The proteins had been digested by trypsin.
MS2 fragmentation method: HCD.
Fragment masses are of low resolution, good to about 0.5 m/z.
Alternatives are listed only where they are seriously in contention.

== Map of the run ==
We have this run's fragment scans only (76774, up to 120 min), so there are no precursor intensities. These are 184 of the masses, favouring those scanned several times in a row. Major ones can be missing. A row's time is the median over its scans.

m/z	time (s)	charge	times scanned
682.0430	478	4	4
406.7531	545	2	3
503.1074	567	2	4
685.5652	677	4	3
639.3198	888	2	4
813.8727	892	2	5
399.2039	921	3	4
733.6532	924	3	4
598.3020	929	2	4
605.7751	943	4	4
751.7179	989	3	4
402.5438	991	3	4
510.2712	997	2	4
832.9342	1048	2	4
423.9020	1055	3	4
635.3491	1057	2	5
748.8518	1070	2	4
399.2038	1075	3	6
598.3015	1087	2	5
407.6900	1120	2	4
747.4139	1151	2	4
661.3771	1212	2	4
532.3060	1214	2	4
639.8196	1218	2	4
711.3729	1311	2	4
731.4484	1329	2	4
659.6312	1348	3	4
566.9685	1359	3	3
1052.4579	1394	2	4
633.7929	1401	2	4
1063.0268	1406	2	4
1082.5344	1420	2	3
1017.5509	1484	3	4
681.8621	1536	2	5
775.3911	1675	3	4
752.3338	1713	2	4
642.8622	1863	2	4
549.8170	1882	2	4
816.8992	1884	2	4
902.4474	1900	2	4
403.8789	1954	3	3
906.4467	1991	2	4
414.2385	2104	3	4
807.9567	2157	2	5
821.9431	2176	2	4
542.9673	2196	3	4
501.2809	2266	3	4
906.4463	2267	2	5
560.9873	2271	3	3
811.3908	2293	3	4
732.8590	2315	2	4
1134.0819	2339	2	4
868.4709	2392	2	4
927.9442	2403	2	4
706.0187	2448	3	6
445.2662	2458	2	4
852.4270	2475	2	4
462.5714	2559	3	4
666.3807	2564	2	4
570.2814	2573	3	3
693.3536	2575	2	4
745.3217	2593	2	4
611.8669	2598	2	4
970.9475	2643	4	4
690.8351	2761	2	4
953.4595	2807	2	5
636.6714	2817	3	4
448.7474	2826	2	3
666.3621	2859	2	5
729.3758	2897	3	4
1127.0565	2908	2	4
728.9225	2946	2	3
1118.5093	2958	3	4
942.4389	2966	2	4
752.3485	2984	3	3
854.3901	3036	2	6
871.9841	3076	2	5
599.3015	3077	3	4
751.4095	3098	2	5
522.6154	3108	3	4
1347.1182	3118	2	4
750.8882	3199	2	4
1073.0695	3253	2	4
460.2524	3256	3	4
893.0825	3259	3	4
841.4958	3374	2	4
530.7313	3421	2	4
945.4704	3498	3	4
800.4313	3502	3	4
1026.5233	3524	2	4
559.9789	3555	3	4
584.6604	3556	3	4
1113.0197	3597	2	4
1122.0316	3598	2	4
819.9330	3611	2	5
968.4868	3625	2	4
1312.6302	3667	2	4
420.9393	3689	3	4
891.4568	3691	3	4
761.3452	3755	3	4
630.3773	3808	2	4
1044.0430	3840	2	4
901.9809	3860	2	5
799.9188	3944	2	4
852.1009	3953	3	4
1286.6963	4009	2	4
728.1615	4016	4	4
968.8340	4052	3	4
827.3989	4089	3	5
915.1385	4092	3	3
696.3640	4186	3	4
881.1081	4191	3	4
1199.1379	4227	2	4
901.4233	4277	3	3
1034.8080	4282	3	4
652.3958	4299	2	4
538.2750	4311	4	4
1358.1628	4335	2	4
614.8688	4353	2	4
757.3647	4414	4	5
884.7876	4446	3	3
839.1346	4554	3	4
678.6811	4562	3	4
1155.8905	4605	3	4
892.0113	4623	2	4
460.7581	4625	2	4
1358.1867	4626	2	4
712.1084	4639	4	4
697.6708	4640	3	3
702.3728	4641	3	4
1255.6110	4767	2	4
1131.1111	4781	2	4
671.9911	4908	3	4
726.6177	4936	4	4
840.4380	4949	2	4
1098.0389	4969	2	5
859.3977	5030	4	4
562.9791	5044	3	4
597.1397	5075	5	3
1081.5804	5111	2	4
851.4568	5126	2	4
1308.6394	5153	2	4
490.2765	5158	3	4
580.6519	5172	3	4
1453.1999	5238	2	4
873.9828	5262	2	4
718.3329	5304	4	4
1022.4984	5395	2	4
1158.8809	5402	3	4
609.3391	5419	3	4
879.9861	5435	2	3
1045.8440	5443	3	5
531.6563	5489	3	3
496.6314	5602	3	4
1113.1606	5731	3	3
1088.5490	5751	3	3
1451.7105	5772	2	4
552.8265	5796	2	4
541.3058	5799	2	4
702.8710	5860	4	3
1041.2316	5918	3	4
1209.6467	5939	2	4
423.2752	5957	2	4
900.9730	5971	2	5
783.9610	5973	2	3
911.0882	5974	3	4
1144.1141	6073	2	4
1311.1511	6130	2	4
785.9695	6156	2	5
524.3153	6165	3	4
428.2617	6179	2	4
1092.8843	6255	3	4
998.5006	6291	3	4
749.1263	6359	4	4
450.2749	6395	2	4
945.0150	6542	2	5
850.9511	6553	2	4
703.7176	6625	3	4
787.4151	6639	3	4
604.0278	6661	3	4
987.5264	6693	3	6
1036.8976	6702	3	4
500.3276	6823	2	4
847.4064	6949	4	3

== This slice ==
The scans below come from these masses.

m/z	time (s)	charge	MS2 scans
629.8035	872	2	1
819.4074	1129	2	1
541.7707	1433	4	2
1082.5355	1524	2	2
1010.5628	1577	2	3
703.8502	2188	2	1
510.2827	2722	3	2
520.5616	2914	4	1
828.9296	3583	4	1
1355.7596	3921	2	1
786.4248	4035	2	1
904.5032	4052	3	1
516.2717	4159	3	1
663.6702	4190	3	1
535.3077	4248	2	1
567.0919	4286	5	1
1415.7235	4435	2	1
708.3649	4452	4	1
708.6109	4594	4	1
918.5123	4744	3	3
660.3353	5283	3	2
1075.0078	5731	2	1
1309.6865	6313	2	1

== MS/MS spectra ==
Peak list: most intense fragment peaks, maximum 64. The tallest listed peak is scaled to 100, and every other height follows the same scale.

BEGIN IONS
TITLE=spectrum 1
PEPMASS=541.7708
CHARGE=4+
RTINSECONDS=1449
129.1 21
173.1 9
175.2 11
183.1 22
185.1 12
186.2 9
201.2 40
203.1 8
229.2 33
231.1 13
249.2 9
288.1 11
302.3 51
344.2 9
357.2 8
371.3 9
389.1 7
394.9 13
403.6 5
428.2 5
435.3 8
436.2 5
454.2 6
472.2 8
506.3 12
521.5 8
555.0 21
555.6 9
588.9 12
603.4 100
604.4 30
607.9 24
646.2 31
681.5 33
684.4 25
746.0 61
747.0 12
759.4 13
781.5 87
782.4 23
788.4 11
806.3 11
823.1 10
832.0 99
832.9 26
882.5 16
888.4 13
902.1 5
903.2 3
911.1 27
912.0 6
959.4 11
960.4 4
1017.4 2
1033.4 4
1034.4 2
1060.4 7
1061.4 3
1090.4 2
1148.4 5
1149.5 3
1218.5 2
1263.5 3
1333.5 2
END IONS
Possible sequences: {"LDDGTTAESTRNN[+0.9840]GKPALFR": "probable", "LDDGTTAESTRN[+0.9840]NGKPALFR": "outside chance"}
What each peak is under the best match: y1 at 175.2; y3 at 435.3; y4 at 506.3; y7 at 788.4; y7++ at 394.9; y12++ at 681.5; y13++ at 746.0; y15++ at 832.0; y16++ at 882.5; y16+++ at 588.9; y17++ at 911.1; y17+++ at 607.9; y18+++ at 646.2; y19+++ at 684.4; b2 at 229.2; b3 at 344.2; y15-H2O++ at 823.1; y17-H2O++ at 902.1; a2 at 201.2; y5++ or b6++ at 302.3; b15+++ or y14+++ at 521.5; y5 or b6 at 603.4; y14++ or b15++ at 781.5

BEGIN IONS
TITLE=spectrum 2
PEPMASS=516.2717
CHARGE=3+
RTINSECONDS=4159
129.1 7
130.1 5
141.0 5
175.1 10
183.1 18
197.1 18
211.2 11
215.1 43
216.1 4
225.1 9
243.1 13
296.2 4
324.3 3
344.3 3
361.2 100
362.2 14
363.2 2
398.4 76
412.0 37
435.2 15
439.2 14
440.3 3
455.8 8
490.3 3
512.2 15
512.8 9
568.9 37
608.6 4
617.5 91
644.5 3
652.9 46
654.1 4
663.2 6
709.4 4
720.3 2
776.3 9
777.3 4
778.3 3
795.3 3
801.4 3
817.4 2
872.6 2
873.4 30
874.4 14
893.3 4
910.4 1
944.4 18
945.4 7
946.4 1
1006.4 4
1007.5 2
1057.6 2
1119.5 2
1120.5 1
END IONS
Possible sequences: {"ELAPLLDYRDWR": "secure"}
What each peak is: y1 at 175.1; y2 at 361.2; y5 at 795.3; y5++ at 398.4; y6 at 910.4; y6++ at 455.8; y7++ at 512.2; y8++ at 568.9; y9++ at 617.5; y9+++ at 412.0; y10++ at 652.9; y11++ at 709.4; b2 at 243.1; y2-NH3 at 344.3; b2-H2O at 225.1; b3-H2O at 296.2; a2 at 215.1; y2 13C at 362.2

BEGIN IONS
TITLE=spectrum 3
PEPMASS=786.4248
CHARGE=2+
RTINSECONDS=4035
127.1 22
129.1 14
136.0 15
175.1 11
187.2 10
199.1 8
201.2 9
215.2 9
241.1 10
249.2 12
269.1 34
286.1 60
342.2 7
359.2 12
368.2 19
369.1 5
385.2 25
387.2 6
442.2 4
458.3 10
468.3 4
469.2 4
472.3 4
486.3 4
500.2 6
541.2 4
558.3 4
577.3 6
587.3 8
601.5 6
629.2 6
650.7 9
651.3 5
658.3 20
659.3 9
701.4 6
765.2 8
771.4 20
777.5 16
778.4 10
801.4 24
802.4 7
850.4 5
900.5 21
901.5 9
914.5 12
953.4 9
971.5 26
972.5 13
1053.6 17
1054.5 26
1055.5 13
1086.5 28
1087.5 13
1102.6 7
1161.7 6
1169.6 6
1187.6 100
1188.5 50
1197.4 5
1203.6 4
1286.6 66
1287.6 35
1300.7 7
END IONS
Possible sequences: {"[+43.0058]-NKVTDAEIAEVLAR": "uncertain", "NK[+43.0058]VTDAEIAEVLAR": "outside chance"}
What each peak is under the best match: y1 at 175.1; y3 at 359.2; y4 at 458.3; y5 at 587.3; y6 at 658.3; y7 at 771.4; y8 at 900.5; y9 at 971.5; y10 at 1086.5; y11 at 1187.6; y12 at 1286.6; b2 at 286.1; b3 at 385.2; b7 at 801.4; b8 at 914.5; y3-NH3 at 342.2; y11-H2O at 1169.6; b2-NH3 at 269.1; b3-NH3 at 368.2; b4-H2O at 468.3; precursor-H2O++ at 777.5; b3-NH3 13C at 369.1; y6 13C at 659.3; b7 13C at 802.4; y8 13C at 901.5; y9 13C at 972.5; y10 13C at 1087.5; y11 13C at 1188.5; y12 13C at 1287.6

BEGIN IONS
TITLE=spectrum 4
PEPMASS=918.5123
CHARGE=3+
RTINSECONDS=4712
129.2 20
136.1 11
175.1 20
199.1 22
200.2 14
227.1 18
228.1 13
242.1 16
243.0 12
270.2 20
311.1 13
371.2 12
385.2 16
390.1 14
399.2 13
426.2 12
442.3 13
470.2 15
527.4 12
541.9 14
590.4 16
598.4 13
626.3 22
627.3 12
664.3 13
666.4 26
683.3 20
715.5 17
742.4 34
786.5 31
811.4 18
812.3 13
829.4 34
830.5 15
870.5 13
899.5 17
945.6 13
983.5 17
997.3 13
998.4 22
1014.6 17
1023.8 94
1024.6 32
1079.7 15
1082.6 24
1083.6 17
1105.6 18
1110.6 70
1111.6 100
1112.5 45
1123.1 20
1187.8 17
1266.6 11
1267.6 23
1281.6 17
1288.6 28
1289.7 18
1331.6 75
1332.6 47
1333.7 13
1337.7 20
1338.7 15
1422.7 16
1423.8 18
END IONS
Possible sequences: {"NKPATLSTGLVIQVPEYLSPGEK[+43.0058]IR": "probable"}
What each peak is: y1 at 175.1; y6 at 742.4; y7 at 829.4; y9 at 1105.6; y11 at 1331.6; y11++ at 666.4; b9 at 870.5; b10 at 983.5; b11 at 1082.6; b11++ at 541.9; b12++ at 598.4; b14 at 1422.7; y2-H2O at 270.2; y3-NH3 at 442.3; y7-H2O at 811.4; Y immonium at 136.1; y7 13C at 830.5; y11 13C at 1332.6; b14 13C at 1423.8

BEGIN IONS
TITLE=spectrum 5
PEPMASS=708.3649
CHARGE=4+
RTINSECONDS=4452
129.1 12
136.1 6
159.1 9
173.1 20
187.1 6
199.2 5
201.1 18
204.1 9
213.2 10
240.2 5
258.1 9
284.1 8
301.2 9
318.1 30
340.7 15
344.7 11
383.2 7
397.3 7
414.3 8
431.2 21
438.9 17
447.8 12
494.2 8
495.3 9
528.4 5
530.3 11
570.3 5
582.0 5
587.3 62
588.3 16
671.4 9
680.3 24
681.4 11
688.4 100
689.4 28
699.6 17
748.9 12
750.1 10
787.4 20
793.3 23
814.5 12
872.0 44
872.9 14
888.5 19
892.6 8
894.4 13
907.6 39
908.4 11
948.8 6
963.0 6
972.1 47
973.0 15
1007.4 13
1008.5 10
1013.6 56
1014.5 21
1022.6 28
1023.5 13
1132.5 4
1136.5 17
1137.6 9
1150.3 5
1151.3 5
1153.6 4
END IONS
Possible sequences: {"RHEAWITLEKAYEDAETVTGVINGK": "secure"}
What each peak is: y2 at 204.1; y3 at 318.1; y4 at 431.2; y5 at 530.3; y6 at 587.3; y7 at 688.4; y7++ at 344.7; y8 at 787.4; y9 at 888.5; b4 at 494.2; b5 at 680.3; b5++ at 340.7; b6 at 793.3; b6++ at 397.3; b7 at 894.4; b7++ at 447.8; b8 at 1007.4; b9 at 1136.5; b13++ at 814.5; b14++ at 872.0; b15++ at 907.6; b16++ at 972.1; b17++ at 1022.6; y2-NH3 at 187.1; y3-NH3 at 301.2; y4-NH3 at 414.3; y6-NH3 at 570.3; y7-NH3 at 671.4; b16-H2O++ at 963.0; b17-H2O++ at 1013.6; a1 or y1-H2O at 129.1; Y immonium at 136.1; W immonium at 159.1; y6 13C at 588.3; b5 13C at 681.4; y7 13C at 689.4; b8 13C at 1008.5; b9 13C at 1137.6

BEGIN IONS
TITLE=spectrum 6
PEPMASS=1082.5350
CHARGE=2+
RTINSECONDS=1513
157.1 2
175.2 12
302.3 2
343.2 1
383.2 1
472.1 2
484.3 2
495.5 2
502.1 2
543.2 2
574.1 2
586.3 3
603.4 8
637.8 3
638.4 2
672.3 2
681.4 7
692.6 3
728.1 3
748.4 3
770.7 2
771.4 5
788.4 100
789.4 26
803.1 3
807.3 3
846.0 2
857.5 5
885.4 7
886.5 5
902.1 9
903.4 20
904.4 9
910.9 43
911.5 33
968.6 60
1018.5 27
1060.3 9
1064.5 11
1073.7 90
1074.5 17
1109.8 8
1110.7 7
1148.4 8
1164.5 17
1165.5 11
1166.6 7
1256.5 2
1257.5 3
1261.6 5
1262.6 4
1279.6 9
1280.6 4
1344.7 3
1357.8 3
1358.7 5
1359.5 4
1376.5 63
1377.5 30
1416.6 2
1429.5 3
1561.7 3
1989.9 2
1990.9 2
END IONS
Same neutral mass as scan 1, at another charge. Recurring here: that scan's y1, y7, y12++ and y17++.
Possible sequences: {"LDDGTTAESTRNN[+0.9840]GKPALFR": "probable"}
What each peak is: y1 at 175.2; y7 at 788.4; y8 at 903.4; y11++ at 637.8; y12++ at 681.4; y17++ at 910.9; y18++ at 968.6; b8 at 803.1; b12 at 1261.6; b13 at 1376.5; b19 at 1989.9; y1-H2O at 157.1; y7-NH3 at 771.4; y8-H2O at 885.4; y11-H2O at 1256.5; y11-NH3 at 1257.5; y12-NH3 at 1344.7; y17-H2O++ at 902.1; b4-H2O at 383.2; b5-H2O at 484.3; b13-H2O at 1358.7; b14-NH3 at 1416.6; y5 or b6 at 603.4; precursor-H2O++ at 1073.7; y7 13C at 789.4; y8 13C at 904.4; b12 13C at 1262.6; b13 13C at 1377.5; b19 13C at 1990.9

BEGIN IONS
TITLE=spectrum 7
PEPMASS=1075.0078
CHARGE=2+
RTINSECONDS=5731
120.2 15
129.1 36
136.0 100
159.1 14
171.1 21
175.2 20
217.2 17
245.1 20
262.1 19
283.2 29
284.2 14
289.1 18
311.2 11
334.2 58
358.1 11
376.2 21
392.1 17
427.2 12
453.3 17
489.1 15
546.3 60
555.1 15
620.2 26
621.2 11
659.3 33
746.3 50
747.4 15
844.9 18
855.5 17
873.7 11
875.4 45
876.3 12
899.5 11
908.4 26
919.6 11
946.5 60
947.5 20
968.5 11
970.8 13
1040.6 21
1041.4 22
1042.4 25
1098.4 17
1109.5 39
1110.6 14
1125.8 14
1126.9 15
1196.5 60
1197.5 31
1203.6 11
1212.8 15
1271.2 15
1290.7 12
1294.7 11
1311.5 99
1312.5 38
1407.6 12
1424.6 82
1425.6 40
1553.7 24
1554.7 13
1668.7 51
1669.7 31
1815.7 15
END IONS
Possible sequences: {"VAYFN[+0.9840]ELDSYAESLGLNSR": "probable"}
What each peak is: y1 at 175.2; y2 at 262.1; y3 at 376.2; y4 at 489.1; y5 at 546.3; y6 at 659.3; y7 at 746.3; y8 at 875.4; y9 at 946.5; y10 at 1109.5; y11 at 1196.5; y12 at 1311.5; y13 at 1424.6; y14 at 1553.7; y15 at 1668.7; y16 at 1815.7; y16++ at 908.4; b2 at 171.1; b3 at 334.2; b10 at 1203.6; y2-NH3 at 245.1; y3-H2O at 358.1; y13-NH3 at 1407.6; y16-H2O++ at 899.5; a4 at 453.3; Y immonium at 136.0; y7 13C at 747.4; y8 13C at 876.3; y9 13C at 947.5; y10 13C at 1110.6; y11 13C at 1197.5; y12 13C at 1312.5; y13 13C at 1425.6; y14 13C at 1554.7; y15 13C at 1669.7

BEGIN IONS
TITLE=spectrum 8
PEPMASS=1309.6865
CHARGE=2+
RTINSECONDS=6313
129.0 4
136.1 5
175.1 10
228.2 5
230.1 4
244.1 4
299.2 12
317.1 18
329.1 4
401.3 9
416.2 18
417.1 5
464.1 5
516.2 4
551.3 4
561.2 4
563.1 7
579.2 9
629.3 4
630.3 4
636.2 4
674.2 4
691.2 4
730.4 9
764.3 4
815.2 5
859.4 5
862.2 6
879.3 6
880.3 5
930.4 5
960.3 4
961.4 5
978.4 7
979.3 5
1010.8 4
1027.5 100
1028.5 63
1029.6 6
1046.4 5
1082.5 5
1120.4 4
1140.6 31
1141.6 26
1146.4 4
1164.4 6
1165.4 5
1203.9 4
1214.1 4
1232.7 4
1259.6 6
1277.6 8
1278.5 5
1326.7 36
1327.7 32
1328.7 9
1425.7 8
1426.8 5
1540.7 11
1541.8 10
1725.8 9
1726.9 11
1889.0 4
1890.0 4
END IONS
Possible sequences: {"GEKSTQVYGQDVWLPAETLDLIR": "probable"}
What each peak is: y1 at 175.1; y3 at 401.3; y4 at 516.2; y5 at 629.3; y7 at 859.4; y8 at 930.4; y9 at 1027.5; y10 at 1140.6; y11 at 1326.7; y12 at 1425.7; y13 at 1540.7; y15 at 1725.8; y6 or b7 at 730.4; Y immonium at 136.1; y9 13C at 1028.5; y10 13C at 1141.6; y11 13C at 1327.7; y12 13C at 1426.8; y13 13C at 1541.8; y15 13C at 1726.9

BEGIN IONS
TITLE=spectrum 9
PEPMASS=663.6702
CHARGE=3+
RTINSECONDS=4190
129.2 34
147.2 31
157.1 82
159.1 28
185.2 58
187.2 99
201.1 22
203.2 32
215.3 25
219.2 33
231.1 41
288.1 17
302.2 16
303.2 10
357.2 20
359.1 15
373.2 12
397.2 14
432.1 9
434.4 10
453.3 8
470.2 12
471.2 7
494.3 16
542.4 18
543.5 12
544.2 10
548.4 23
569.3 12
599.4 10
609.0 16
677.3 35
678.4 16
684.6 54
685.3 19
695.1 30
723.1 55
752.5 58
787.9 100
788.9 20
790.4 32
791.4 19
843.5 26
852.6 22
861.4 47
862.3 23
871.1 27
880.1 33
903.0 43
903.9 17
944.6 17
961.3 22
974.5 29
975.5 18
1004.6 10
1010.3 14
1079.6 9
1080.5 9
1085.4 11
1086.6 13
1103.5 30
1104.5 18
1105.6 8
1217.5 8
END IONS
Possible sequences: {"ALTEAN[+0.9840]GDIELAIENMRK": "probable"}
What each peak is: y1 at 147.2; y2 at 303.2; y3 at 434.4; y4 at 548.4; y5 at 677.3; y6 at 790.4; y7 at 861.4; y8 at 974.5; y9 at 1103.5; y10++ at 609.0; y12++ at 695.1; y13++ at 752.5; y14++ at 787.9; y15++ at 852.6; y16++ at 903.0; b2 at 185.2; b4-H2O at 397.2; a2 at 157.1; y15-H2O++ or y7-H2O at 843.5; y5 13C at 678.4; y6 13C at 791.4; y7 13C at 862.3; y8 13C at 975.5; y9 13C at 1104.5

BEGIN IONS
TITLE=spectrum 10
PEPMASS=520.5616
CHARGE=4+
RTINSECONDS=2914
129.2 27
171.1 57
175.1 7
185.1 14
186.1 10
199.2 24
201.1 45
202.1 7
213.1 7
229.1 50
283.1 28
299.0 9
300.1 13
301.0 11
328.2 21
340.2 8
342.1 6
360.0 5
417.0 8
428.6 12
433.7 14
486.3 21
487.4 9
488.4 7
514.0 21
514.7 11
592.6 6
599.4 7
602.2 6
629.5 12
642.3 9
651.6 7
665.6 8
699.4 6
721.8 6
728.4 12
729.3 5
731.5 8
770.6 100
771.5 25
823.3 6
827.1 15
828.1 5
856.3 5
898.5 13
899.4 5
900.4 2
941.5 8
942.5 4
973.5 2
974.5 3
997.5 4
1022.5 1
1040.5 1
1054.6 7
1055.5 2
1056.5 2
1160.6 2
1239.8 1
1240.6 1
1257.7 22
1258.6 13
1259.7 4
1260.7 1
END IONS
Possible sequences: {"VVEVIPGKPYVGLELPNKK": "secure"}
What each peak is: y4 at 486.3; y5 at 599.4; y6 at 728.4; y8 at 898.5; y9 at 997.5; y10 at 1160.6; y11 at 1257.7; y11++ at 629.5; y13++ at 721.8; y14++ at 770.6; y14+++ at 514.0; y15++ at 827.1; b2 at 199.2; b3 at 328.2; a2 at 171.1; y1-H2O or y2-H2O++ at 129.2; a3 or y5++ at 300.1; y4 13C at 487.4; y6 13C at 729.3; y8 13C at 899.4; y11 13C at 1258.6

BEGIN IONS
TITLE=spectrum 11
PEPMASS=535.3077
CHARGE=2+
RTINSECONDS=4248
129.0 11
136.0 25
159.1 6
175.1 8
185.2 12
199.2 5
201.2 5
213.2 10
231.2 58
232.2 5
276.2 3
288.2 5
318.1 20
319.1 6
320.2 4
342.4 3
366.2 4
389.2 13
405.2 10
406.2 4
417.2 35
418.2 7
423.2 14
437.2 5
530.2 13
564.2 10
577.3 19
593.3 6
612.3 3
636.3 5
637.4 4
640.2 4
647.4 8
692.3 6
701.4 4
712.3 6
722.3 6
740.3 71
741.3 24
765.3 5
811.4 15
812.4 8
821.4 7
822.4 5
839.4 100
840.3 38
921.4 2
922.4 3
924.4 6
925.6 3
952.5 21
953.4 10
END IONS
Possible sequences: {"KFFPGYVLV": "secure"}
What each peak is: y2 at 231.2; y6 at 647.4; b2 at 276.2; b3 at 423.2; b5 at 577.3; b6 at 740.3; b7 at 839.4; b8 at 952.5; y2-H2O at 213.2; b3-H2O at 405.2; b6-H2O at 722.3; b7-H2O at 821.4; a6 at 712.3; a7 at 811.4; Y immonium at 136.0; b6 13C at 741.3; b7 13C at 840.3; b8 13C at 953.4

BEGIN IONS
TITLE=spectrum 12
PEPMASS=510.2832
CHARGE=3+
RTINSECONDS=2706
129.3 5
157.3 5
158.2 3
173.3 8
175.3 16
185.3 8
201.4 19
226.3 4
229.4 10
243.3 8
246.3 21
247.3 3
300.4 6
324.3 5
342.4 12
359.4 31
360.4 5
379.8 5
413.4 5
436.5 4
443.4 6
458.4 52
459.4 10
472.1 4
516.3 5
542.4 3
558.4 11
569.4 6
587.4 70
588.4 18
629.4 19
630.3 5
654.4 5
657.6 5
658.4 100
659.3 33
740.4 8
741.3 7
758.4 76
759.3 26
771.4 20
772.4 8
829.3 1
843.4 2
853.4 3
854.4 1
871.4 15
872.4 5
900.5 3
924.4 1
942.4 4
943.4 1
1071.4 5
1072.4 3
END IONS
Possible sequences: {"NKVTDAEIAEVLAR": "secure"}
What each peak is: y1 at 175.3; y2 at 246.3; y3 at 359.4; y4 at 458.4; y5 at 587.4; y6 at 658.4; y7 at 771.4; y8 at 900.5; b2 at 243.3; b3 at 342.4; b4 at 443.4; b5 at 558.4; b6 at 629.4; b7 at 758.4; b7++ at 379.8; b8 at 871.4; b8++ at 436.5; b9 at 942.4; b9++ at 472.1; b10 at 1071.4; y5-H2O at 569.4; b2-NH3 at 226.3; b3-H2O at 324.3; b7-H2O at 740.4; y3 13C at 360.4; y4 13C at 459.4; y5 13C at 588.4; b6 13C at 630.3; y6 13C at 659.3; b7 13C at 759.3; y7 13C at 772.4; b8 13C at 872.4; b9 13C at 943.4; b10 13C at 1072.4

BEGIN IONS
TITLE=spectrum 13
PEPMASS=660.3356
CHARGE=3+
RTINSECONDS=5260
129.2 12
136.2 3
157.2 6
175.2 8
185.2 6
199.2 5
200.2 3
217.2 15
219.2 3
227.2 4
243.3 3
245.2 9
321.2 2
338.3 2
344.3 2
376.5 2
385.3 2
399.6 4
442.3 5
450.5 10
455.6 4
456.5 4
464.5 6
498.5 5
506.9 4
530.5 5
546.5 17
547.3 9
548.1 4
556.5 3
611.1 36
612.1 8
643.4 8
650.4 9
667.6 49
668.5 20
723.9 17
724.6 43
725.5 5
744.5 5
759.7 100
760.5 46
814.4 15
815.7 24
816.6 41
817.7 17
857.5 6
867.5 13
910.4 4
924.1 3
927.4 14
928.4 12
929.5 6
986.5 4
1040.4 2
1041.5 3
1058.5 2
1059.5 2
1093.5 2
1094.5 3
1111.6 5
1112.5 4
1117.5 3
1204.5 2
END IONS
Possible sequences: {"VSRGDMLSM[+15.9949]EDVLEILR": "favoured", "VSRGDM[+15.9949]LSMEDVLEILR": "outside chance"}
What each peak is under the best match: y1 at 175.2; y4 at 530.5; y5 at 643.4; y7 at 857.5; y8 at 986.5; y10++ at 611.1; y11++ at 667.6; b7 at 759.7; y1-H2O at 157.2; y12-H2O++ at 723.9

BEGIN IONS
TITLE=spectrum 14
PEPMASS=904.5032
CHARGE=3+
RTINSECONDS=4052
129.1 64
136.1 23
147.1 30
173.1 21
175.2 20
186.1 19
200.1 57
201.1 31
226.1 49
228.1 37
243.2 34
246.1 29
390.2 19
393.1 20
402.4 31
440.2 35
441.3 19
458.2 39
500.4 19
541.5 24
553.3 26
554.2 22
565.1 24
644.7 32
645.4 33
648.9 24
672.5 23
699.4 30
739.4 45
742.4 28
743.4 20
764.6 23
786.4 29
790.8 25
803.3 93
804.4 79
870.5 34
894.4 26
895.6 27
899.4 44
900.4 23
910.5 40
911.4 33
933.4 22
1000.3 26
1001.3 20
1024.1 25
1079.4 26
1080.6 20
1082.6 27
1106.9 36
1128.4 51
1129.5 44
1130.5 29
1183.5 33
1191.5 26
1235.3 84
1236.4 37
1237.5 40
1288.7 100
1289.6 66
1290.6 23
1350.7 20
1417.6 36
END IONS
Compared with scan 4, this peptide measures about 42.03 Da lighter. Recurring here: scan 4's b9, b11 and y1.
Possible sequences: {"NKPATLSTGLVIQ[+0.9840]VPEYLSPGEKIR": "favoured"}
What each peak is: y1 at 175.2; y6 at 699.4; y7 at 786.4; y8 at 899.4; y10 at 1191.5; y11 at 1288.7; y23++ at 1235.3; b2 at 243.2; b9 at 870.5; b11 at 1082.6; b4-H2O at 393.1; Y immonium at 136.1; y8 13C at 900.4; y11 13C at 1289.6

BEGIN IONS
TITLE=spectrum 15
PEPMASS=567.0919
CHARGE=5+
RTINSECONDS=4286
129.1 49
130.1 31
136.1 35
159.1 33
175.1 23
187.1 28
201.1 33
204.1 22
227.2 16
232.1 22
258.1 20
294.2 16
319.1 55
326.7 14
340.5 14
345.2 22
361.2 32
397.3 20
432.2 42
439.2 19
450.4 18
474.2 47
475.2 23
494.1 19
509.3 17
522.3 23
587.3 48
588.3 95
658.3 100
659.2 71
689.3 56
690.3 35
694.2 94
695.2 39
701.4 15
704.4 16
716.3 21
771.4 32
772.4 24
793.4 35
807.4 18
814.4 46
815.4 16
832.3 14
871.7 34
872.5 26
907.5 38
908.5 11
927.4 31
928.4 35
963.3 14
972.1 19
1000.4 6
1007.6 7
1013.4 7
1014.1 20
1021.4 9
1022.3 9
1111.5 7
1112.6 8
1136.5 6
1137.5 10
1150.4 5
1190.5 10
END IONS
Against scan 5, the neutral mass is about 0.99 Da heavier. Recurring here: scan 5's b8, b9, b13++, b15++, b16++, b17++, y2 and y7++.
Possible sequences: {"RHEAWITLEKAYEDAETVTGVIN[+0.9840]GK": "secure"}
What each peak is: y2 at 204.1; y3 at 319.1; y4 at 432.2; y6 at 588.3; y7 at 689.3; y7++ at 345.2; b2 at 294.2; b4 at 494.1; b6 at 793.4; b6++ at 397.3; b8 at 1007.6; b9 at 1136.5; b13++ at 814.4; b15++ at 907.5; b16++ at 972.1; b17++ at 1022.3; y2-NH3 at 187.1; y8-NH3 at 771.4; y10-H2O at 1000.4; b17-H2O++ at 1013.4; a1 or y1-H2O at 129.1; Y immonium at 136.1; W immonium at 159.1

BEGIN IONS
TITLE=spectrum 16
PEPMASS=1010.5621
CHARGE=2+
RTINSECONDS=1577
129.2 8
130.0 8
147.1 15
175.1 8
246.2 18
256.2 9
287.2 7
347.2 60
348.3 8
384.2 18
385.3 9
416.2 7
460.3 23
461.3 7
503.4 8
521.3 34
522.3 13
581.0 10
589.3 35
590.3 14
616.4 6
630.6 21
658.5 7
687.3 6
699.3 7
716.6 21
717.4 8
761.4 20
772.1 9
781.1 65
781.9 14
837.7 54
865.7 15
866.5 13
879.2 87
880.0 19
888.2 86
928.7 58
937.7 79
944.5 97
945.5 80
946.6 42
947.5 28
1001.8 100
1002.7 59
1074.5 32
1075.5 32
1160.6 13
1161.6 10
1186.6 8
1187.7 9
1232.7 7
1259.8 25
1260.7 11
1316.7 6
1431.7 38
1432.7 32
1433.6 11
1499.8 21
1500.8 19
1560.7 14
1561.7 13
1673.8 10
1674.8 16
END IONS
Possible sequences: {"RVKHPSEIVNVGDEITVK": "secure"}
What each peak is: y1 at 147.1; y2 at 246.2; y3 at 347.2; y4 at 460.3; y5 at 589.3; y7 at 761.4; y11 at 1186.6; y12++ at 658.5; y14 at 1499.8; b2 at 256.2; b3 at 384.2; b4 at 521.3; b8 at 947.5; b10 at 1160.6; b10++ at 581.0; b11 at 1259.8; b11++ at 630.6; b12 at 1316.7; b13 at 1431.7; b13++ at 716.6; b14 at 1560.7; b14++ at 781.1; b15 at 1673.8; b15++ at 837.7; b16++ at 888.2; b17++ at 937.7; b4-H2O at 503.4; a1 or y1-H2O at 129.2; precursor-H2O++ at 1001.8; y4 13C at 461.3; b4 13C at 522.3; y5 13C at 590.3; b10 13C at 1161.6; b11 13C at 1260.7; b13 13C at 1432.7; y14 13C at 1500.8; b14 13C at 1561.7

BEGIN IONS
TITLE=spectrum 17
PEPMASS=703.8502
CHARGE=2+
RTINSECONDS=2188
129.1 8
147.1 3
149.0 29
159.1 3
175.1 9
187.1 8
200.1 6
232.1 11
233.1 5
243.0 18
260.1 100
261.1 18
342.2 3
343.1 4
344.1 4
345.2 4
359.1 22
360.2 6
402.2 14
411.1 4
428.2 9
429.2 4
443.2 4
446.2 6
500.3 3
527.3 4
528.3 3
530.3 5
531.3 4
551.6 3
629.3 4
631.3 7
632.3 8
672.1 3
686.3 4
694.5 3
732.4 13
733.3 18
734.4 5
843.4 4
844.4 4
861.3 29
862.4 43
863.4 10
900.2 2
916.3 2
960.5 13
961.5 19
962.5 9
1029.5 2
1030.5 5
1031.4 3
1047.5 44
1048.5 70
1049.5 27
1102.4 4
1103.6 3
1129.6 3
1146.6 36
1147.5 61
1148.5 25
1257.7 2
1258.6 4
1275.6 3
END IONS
Possible sequences: {"MQVSVETTQ[+0.9840]GLGR": "probable"}
What each peak is: y1 at 175.1; y3 at 345.2; y4 at 402.2; y6 at 632.3; y7 at 733.3; y8 at 862.4; y9 at 961.5; y10 at 1048.5; y11 at 1147.5; y12 at 1275.6; b2 at 260.1; b3 at 359.1; b4 at 446.2; y8-H2O at 844.4; y10-H2O at 1030.5; y11-H2O at 1129.6; y12-H2O at 1257.7; y12-NH3 at 1258.6; b2-NH3 at 243.0; b3-NH3 at 342.2; b4-H2O at 428.2; b5-H2O at 527.3; y2 or a2 at 232.1; b3 13C at 360.2; y7 13C at 734.4; y8 13C at 863.4; y9 13C at 962.5; y10 13C at 1049.5; y11 13C at 1148.5

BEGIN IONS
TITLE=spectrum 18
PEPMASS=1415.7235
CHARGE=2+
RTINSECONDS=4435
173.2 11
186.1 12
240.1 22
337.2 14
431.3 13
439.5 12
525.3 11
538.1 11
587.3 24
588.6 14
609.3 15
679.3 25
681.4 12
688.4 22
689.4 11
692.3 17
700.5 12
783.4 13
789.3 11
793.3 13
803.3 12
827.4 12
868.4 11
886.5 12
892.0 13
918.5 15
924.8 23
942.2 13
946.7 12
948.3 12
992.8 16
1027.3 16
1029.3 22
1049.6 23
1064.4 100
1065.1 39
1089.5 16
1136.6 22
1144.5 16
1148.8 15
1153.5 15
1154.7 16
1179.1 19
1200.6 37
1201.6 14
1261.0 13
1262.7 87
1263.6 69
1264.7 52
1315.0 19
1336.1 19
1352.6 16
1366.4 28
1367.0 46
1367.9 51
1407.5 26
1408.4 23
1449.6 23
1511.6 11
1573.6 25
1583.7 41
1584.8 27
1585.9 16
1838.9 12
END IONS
The same neutral mass as scan 5, in a different charge state and at about the same time. Recurring here: that scan's b6, b9, y4, y6 and y7.
Possible sequences: {"RHEAWITLEKAYEDAETVTGVINGK": "probable"}
What each peak is: y4 at 431.3; y6 at 587.3; y7 at 688.4; b6 at 793.3; b9 at 1136.6; b21++ at 1200.6; y2-H2O at 186.1; y7 13C at 689.4

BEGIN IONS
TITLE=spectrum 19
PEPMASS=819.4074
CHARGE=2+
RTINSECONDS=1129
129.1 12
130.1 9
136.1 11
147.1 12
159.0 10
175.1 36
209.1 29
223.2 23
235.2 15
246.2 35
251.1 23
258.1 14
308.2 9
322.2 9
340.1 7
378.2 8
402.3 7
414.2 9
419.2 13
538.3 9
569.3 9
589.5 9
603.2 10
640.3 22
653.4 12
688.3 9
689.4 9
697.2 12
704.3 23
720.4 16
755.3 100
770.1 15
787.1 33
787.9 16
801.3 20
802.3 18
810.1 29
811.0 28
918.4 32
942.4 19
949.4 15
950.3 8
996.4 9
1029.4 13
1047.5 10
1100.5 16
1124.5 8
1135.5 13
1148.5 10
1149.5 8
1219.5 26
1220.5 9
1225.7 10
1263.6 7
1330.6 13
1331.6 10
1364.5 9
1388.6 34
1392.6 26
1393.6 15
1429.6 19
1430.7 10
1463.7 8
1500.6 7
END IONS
Possible sequences: {"VYRATESAAWQEAR": "secure"}
What each peak is: y1 at 175.1; y2 at 246.2; y5 at 689.4; y8 at 918.4; y9 at 1047.5; y10 at 1148.5; y11 at 1219.5; y13++ at 770.1; b3 at 419.2; b6 at 720.4; b9 at 949.4; b10 at 1135.5; b11 at 1263.6; b12 at 1392.6; b13 at 1463.7; y9-H2O at 1029.4; b3-NH3 at 402.3; a2 at 235.2; Y immonium at 136.1; W immonium at 159.0; b9 13C at 950.3; y10 13C at 1149.5; y11 13C at 1220.5; b12 13C at 1393.6

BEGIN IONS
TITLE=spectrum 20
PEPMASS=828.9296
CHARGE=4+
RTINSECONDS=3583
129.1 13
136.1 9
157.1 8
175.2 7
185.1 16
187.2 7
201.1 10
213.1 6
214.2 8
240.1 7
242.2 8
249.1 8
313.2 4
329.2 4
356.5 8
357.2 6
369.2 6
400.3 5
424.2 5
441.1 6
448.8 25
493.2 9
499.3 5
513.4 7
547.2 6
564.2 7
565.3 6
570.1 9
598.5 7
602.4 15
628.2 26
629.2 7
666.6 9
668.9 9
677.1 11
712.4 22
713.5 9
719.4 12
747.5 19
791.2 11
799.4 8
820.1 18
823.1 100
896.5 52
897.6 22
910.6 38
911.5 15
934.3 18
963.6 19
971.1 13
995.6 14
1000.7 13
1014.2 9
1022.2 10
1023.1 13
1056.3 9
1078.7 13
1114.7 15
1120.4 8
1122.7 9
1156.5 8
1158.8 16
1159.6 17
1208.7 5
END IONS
Possible sequences: {"VGDKVEAEQSLITVEGDKASMEVPSPQAGIVK selected as M+1": "probable", "VGDKVEAEQ[+0.9840]SLITVEGDKASMEVPSPQAGIVK": "outside chance"}
What each peak is under the best match: y7 at 712.4; y8 at 799.4; y9 at 896.5; y9++ at 448.8; y10 at 995.6; y20++ at 1022.2; y21++ at 1078.7; y21+++ at 719.4; b2 at 157.1; b5 at 499.3; b11 at 1156.5; b23++ at 1208.7; b30+++ at 1023.1; y6-NH3 at 598.5; y24-H2O+++ at 823.1; a2 or y1-H2O at 129.1; y7 13C at 713.5; y9 13C at 897.6

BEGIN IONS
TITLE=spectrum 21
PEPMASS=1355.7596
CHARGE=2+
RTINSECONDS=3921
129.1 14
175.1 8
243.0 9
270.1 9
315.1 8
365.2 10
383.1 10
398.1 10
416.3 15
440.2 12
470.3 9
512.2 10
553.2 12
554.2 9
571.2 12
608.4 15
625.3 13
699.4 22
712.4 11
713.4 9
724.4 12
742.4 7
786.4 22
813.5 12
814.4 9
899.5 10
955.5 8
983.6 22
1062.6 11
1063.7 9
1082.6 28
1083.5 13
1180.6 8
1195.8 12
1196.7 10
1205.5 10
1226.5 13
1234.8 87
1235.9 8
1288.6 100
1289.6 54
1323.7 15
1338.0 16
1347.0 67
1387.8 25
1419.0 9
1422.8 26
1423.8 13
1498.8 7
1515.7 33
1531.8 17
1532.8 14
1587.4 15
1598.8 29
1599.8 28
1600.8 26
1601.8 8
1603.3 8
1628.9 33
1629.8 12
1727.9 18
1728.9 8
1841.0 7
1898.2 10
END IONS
Against scan 4, this peptide measures about 43.01 Da lighter. Recurring here: that scan's b10, b11, b14 and y1. Shifted by that mass: that scan's y6 to 699.4, y7 to 786.4, y9 to 1062.6, y11 to 1288.6.
Possible sequences: {"NKPATLSTGLVIQVPEYLSPGEKIR": "secure"}
What each peak is: y1 at 175.1; y3 at 416.3; y6 at 699.4; y7 at 786.4; y8 at 899.5; y9 at 1062.6; y11 at 1288.6; y12 at 1387.8; y13 at 1515.7; y14 at 1628.9; y15 at 1727.9; y16 at 1841.0; y17 at 1898.2; y23++ at 1234.8; b2 at 243.0; b5 at 512.2; b6 at 625.3; b7 at 712.4; b8 at 813.5; b10 at 983.6; b11 at 1082.6; b12 at 1195.8; b13 at 1323.7; b14 at 1422.8; y2-H2O at 270.1; y13-NH3 at 1498.8; b6-NH3 at 608.4; a10 at 955.5; precursor-H2O++ at 1347.0; y9 13C at 1063.7; b11 13C at 1083.5; b12 13C at 1196.7; y11 13C at 1289.6; b14 13C at 1423.8; y14 13C at 1629.8; y15 13C at 1728.9

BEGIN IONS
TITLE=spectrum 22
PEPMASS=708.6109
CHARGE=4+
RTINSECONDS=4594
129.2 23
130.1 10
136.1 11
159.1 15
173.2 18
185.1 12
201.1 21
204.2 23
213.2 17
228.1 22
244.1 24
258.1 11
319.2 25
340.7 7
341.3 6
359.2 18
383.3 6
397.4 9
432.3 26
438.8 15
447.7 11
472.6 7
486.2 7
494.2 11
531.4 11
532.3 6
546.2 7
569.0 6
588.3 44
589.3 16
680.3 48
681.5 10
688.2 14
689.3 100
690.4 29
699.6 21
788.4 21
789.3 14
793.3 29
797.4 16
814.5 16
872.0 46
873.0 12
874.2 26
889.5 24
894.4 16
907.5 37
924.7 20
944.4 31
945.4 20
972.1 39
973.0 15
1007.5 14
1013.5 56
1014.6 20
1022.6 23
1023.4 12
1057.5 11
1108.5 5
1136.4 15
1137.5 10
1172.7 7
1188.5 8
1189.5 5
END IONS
Same neutral mass as scan 15, at another charge, but 5 min later. Recurring here: scan 15's b15++, b16++, b17++, y2, y3, y4, y6 and y7.
Possible sequences: {"RHEAWITLEKAYEDAETVTGVIN[+0.9840]GK": "secure"}
What each peak is: y2 at 204.2; y3 at 319.2; y4 at 432.3; y5 at 531.4; y6 at 588.3; y7 at 689.3; y8 at 788.4; y9 at 889.5; b4 at 494.2; b5 at 680.3; b5++ at 340.7; b6 at 793.3; b6++ at 397.4; b7 at 894.4; b7++ at 447.7; b8 at 1007.5; b9 at 1136.4; b9++ at 569.0; b13++ at 814.5; b14++ at 872.0; b15++ at 907.5; b16++ at 972.1; b17++ at 1022.6; b17-H2O++ at 1013.5; a9 at 1108.5; a1 or y1-H2O at 129.2; Y immonium at 136.1; W immonium at 159.1; y6 13C at 589.3; y7 13C at 690.4; b9 13C at 1137.5

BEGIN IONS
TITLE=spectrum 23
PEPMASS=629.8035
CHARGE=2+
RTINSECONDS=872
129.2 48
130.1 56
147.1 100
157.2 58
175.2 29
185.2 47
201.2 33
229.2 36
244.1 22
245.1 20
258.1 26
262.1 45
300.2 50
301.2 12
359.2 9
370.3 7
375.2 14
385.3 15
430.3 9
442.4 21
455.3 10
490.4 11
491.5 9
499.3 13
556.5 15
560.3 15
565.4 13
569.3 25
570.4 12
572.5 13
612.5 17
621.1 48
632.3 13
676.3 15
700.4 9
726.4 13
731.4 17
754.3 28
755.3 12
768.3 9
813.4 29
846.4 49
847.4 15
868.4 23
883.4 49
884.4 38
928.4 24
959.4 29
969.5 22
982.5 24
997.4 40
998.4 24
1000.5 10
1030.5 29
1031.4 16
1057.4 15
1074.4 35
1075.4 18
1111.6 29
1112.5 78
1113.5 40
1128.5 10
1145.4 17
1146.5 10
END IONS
Possible sequences: {"LADLRGQNEDQ": "secure"}
What each peak is: y1 at 147.1; y2 at 262.1; y7 at 846.4; y8 at 959.4; y9 at 1074.4; y10 at 1145.4; b2 at 185.2; b3 at 300.2; b5 at 569.3; b7 at 754.3; b8 at 868.4; b9 at 997.4; b9++ at 499.3; b10 at 1112.5; y1-H2O at 129.2; y10-NH3 at 1128.5; a2 at 157.2; a4 at 385.3; a9 at 969.5; precursor-H2O++ at 621.1; b5 13C at 570.4; b7 13C at 755.3; y7 13C at 847.4; b9 13C at 998.4; y9 13C at 1075.4; b10 13C at 1113.5; y10 13C at 1146.5

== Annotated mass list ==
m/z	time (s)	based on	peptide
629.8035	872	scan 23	LADLRGQNEDQ
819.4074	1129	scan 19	VYRATESAAWQEAR
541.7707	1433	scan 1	LDDGTTAESTRNN[+0.9840]GKPALFR (site uncertain)
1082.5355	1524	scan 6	LDDGTTAESTRNN[+0.9840]GKPALFR
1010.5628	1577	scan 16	RVKHPSEIVNVGDEITVK
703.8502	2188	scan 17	MQVSVETTQ[+0.9840]GLGR
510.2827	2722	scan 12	NKVTDAEIAEVLAR
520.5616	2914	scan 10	VVEVIPGKPYVGLELPNKK
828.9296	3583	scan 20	VGDKVEAEQSLITVEGDKASMEVPSPQAGIVK selected as M+1
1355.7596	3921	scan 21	NKPATLSTGLVIQVPEYLSPGEKIR
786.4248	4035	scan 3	[+43.0058]-NKVTDAEIAEVLAR (site uncertain)
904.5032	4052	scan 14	NKPATLSTGLVIQ[+0.9840]VPEYLSPGEKIR (uncertain)
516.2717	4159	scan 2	ELAPLLDYRDWR
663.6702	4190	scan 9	ALTEAN[+0.9840]GDIELAIENMRK
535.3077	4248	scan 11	KFFPGYVLV
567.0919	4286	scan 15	RHEAWITLEKAYEDAETVTGVIN[+0.9840]GK
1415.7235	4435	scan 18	RHEAWITLEKAYEDAETVTGVINGK
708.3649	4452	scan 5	RHEAWITLEKAYEDAETVTGVINGK
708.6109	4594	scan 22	RHEAWITLEKAYEDAETVTGVIN[+0.9840]GK
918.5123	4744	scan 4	NKPATLSTGLVIQVPEYLSPGEK[+43.0058]IR
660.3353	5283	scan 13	VSRGDMLSM[+15.9949]EDVLEILR (site uncertain)
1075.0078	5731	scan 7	VAYFN[+0.9840]ELDSYAESLGLNSR
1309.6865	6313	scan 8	GEKSTQVYGQDVWLPAETLDLIR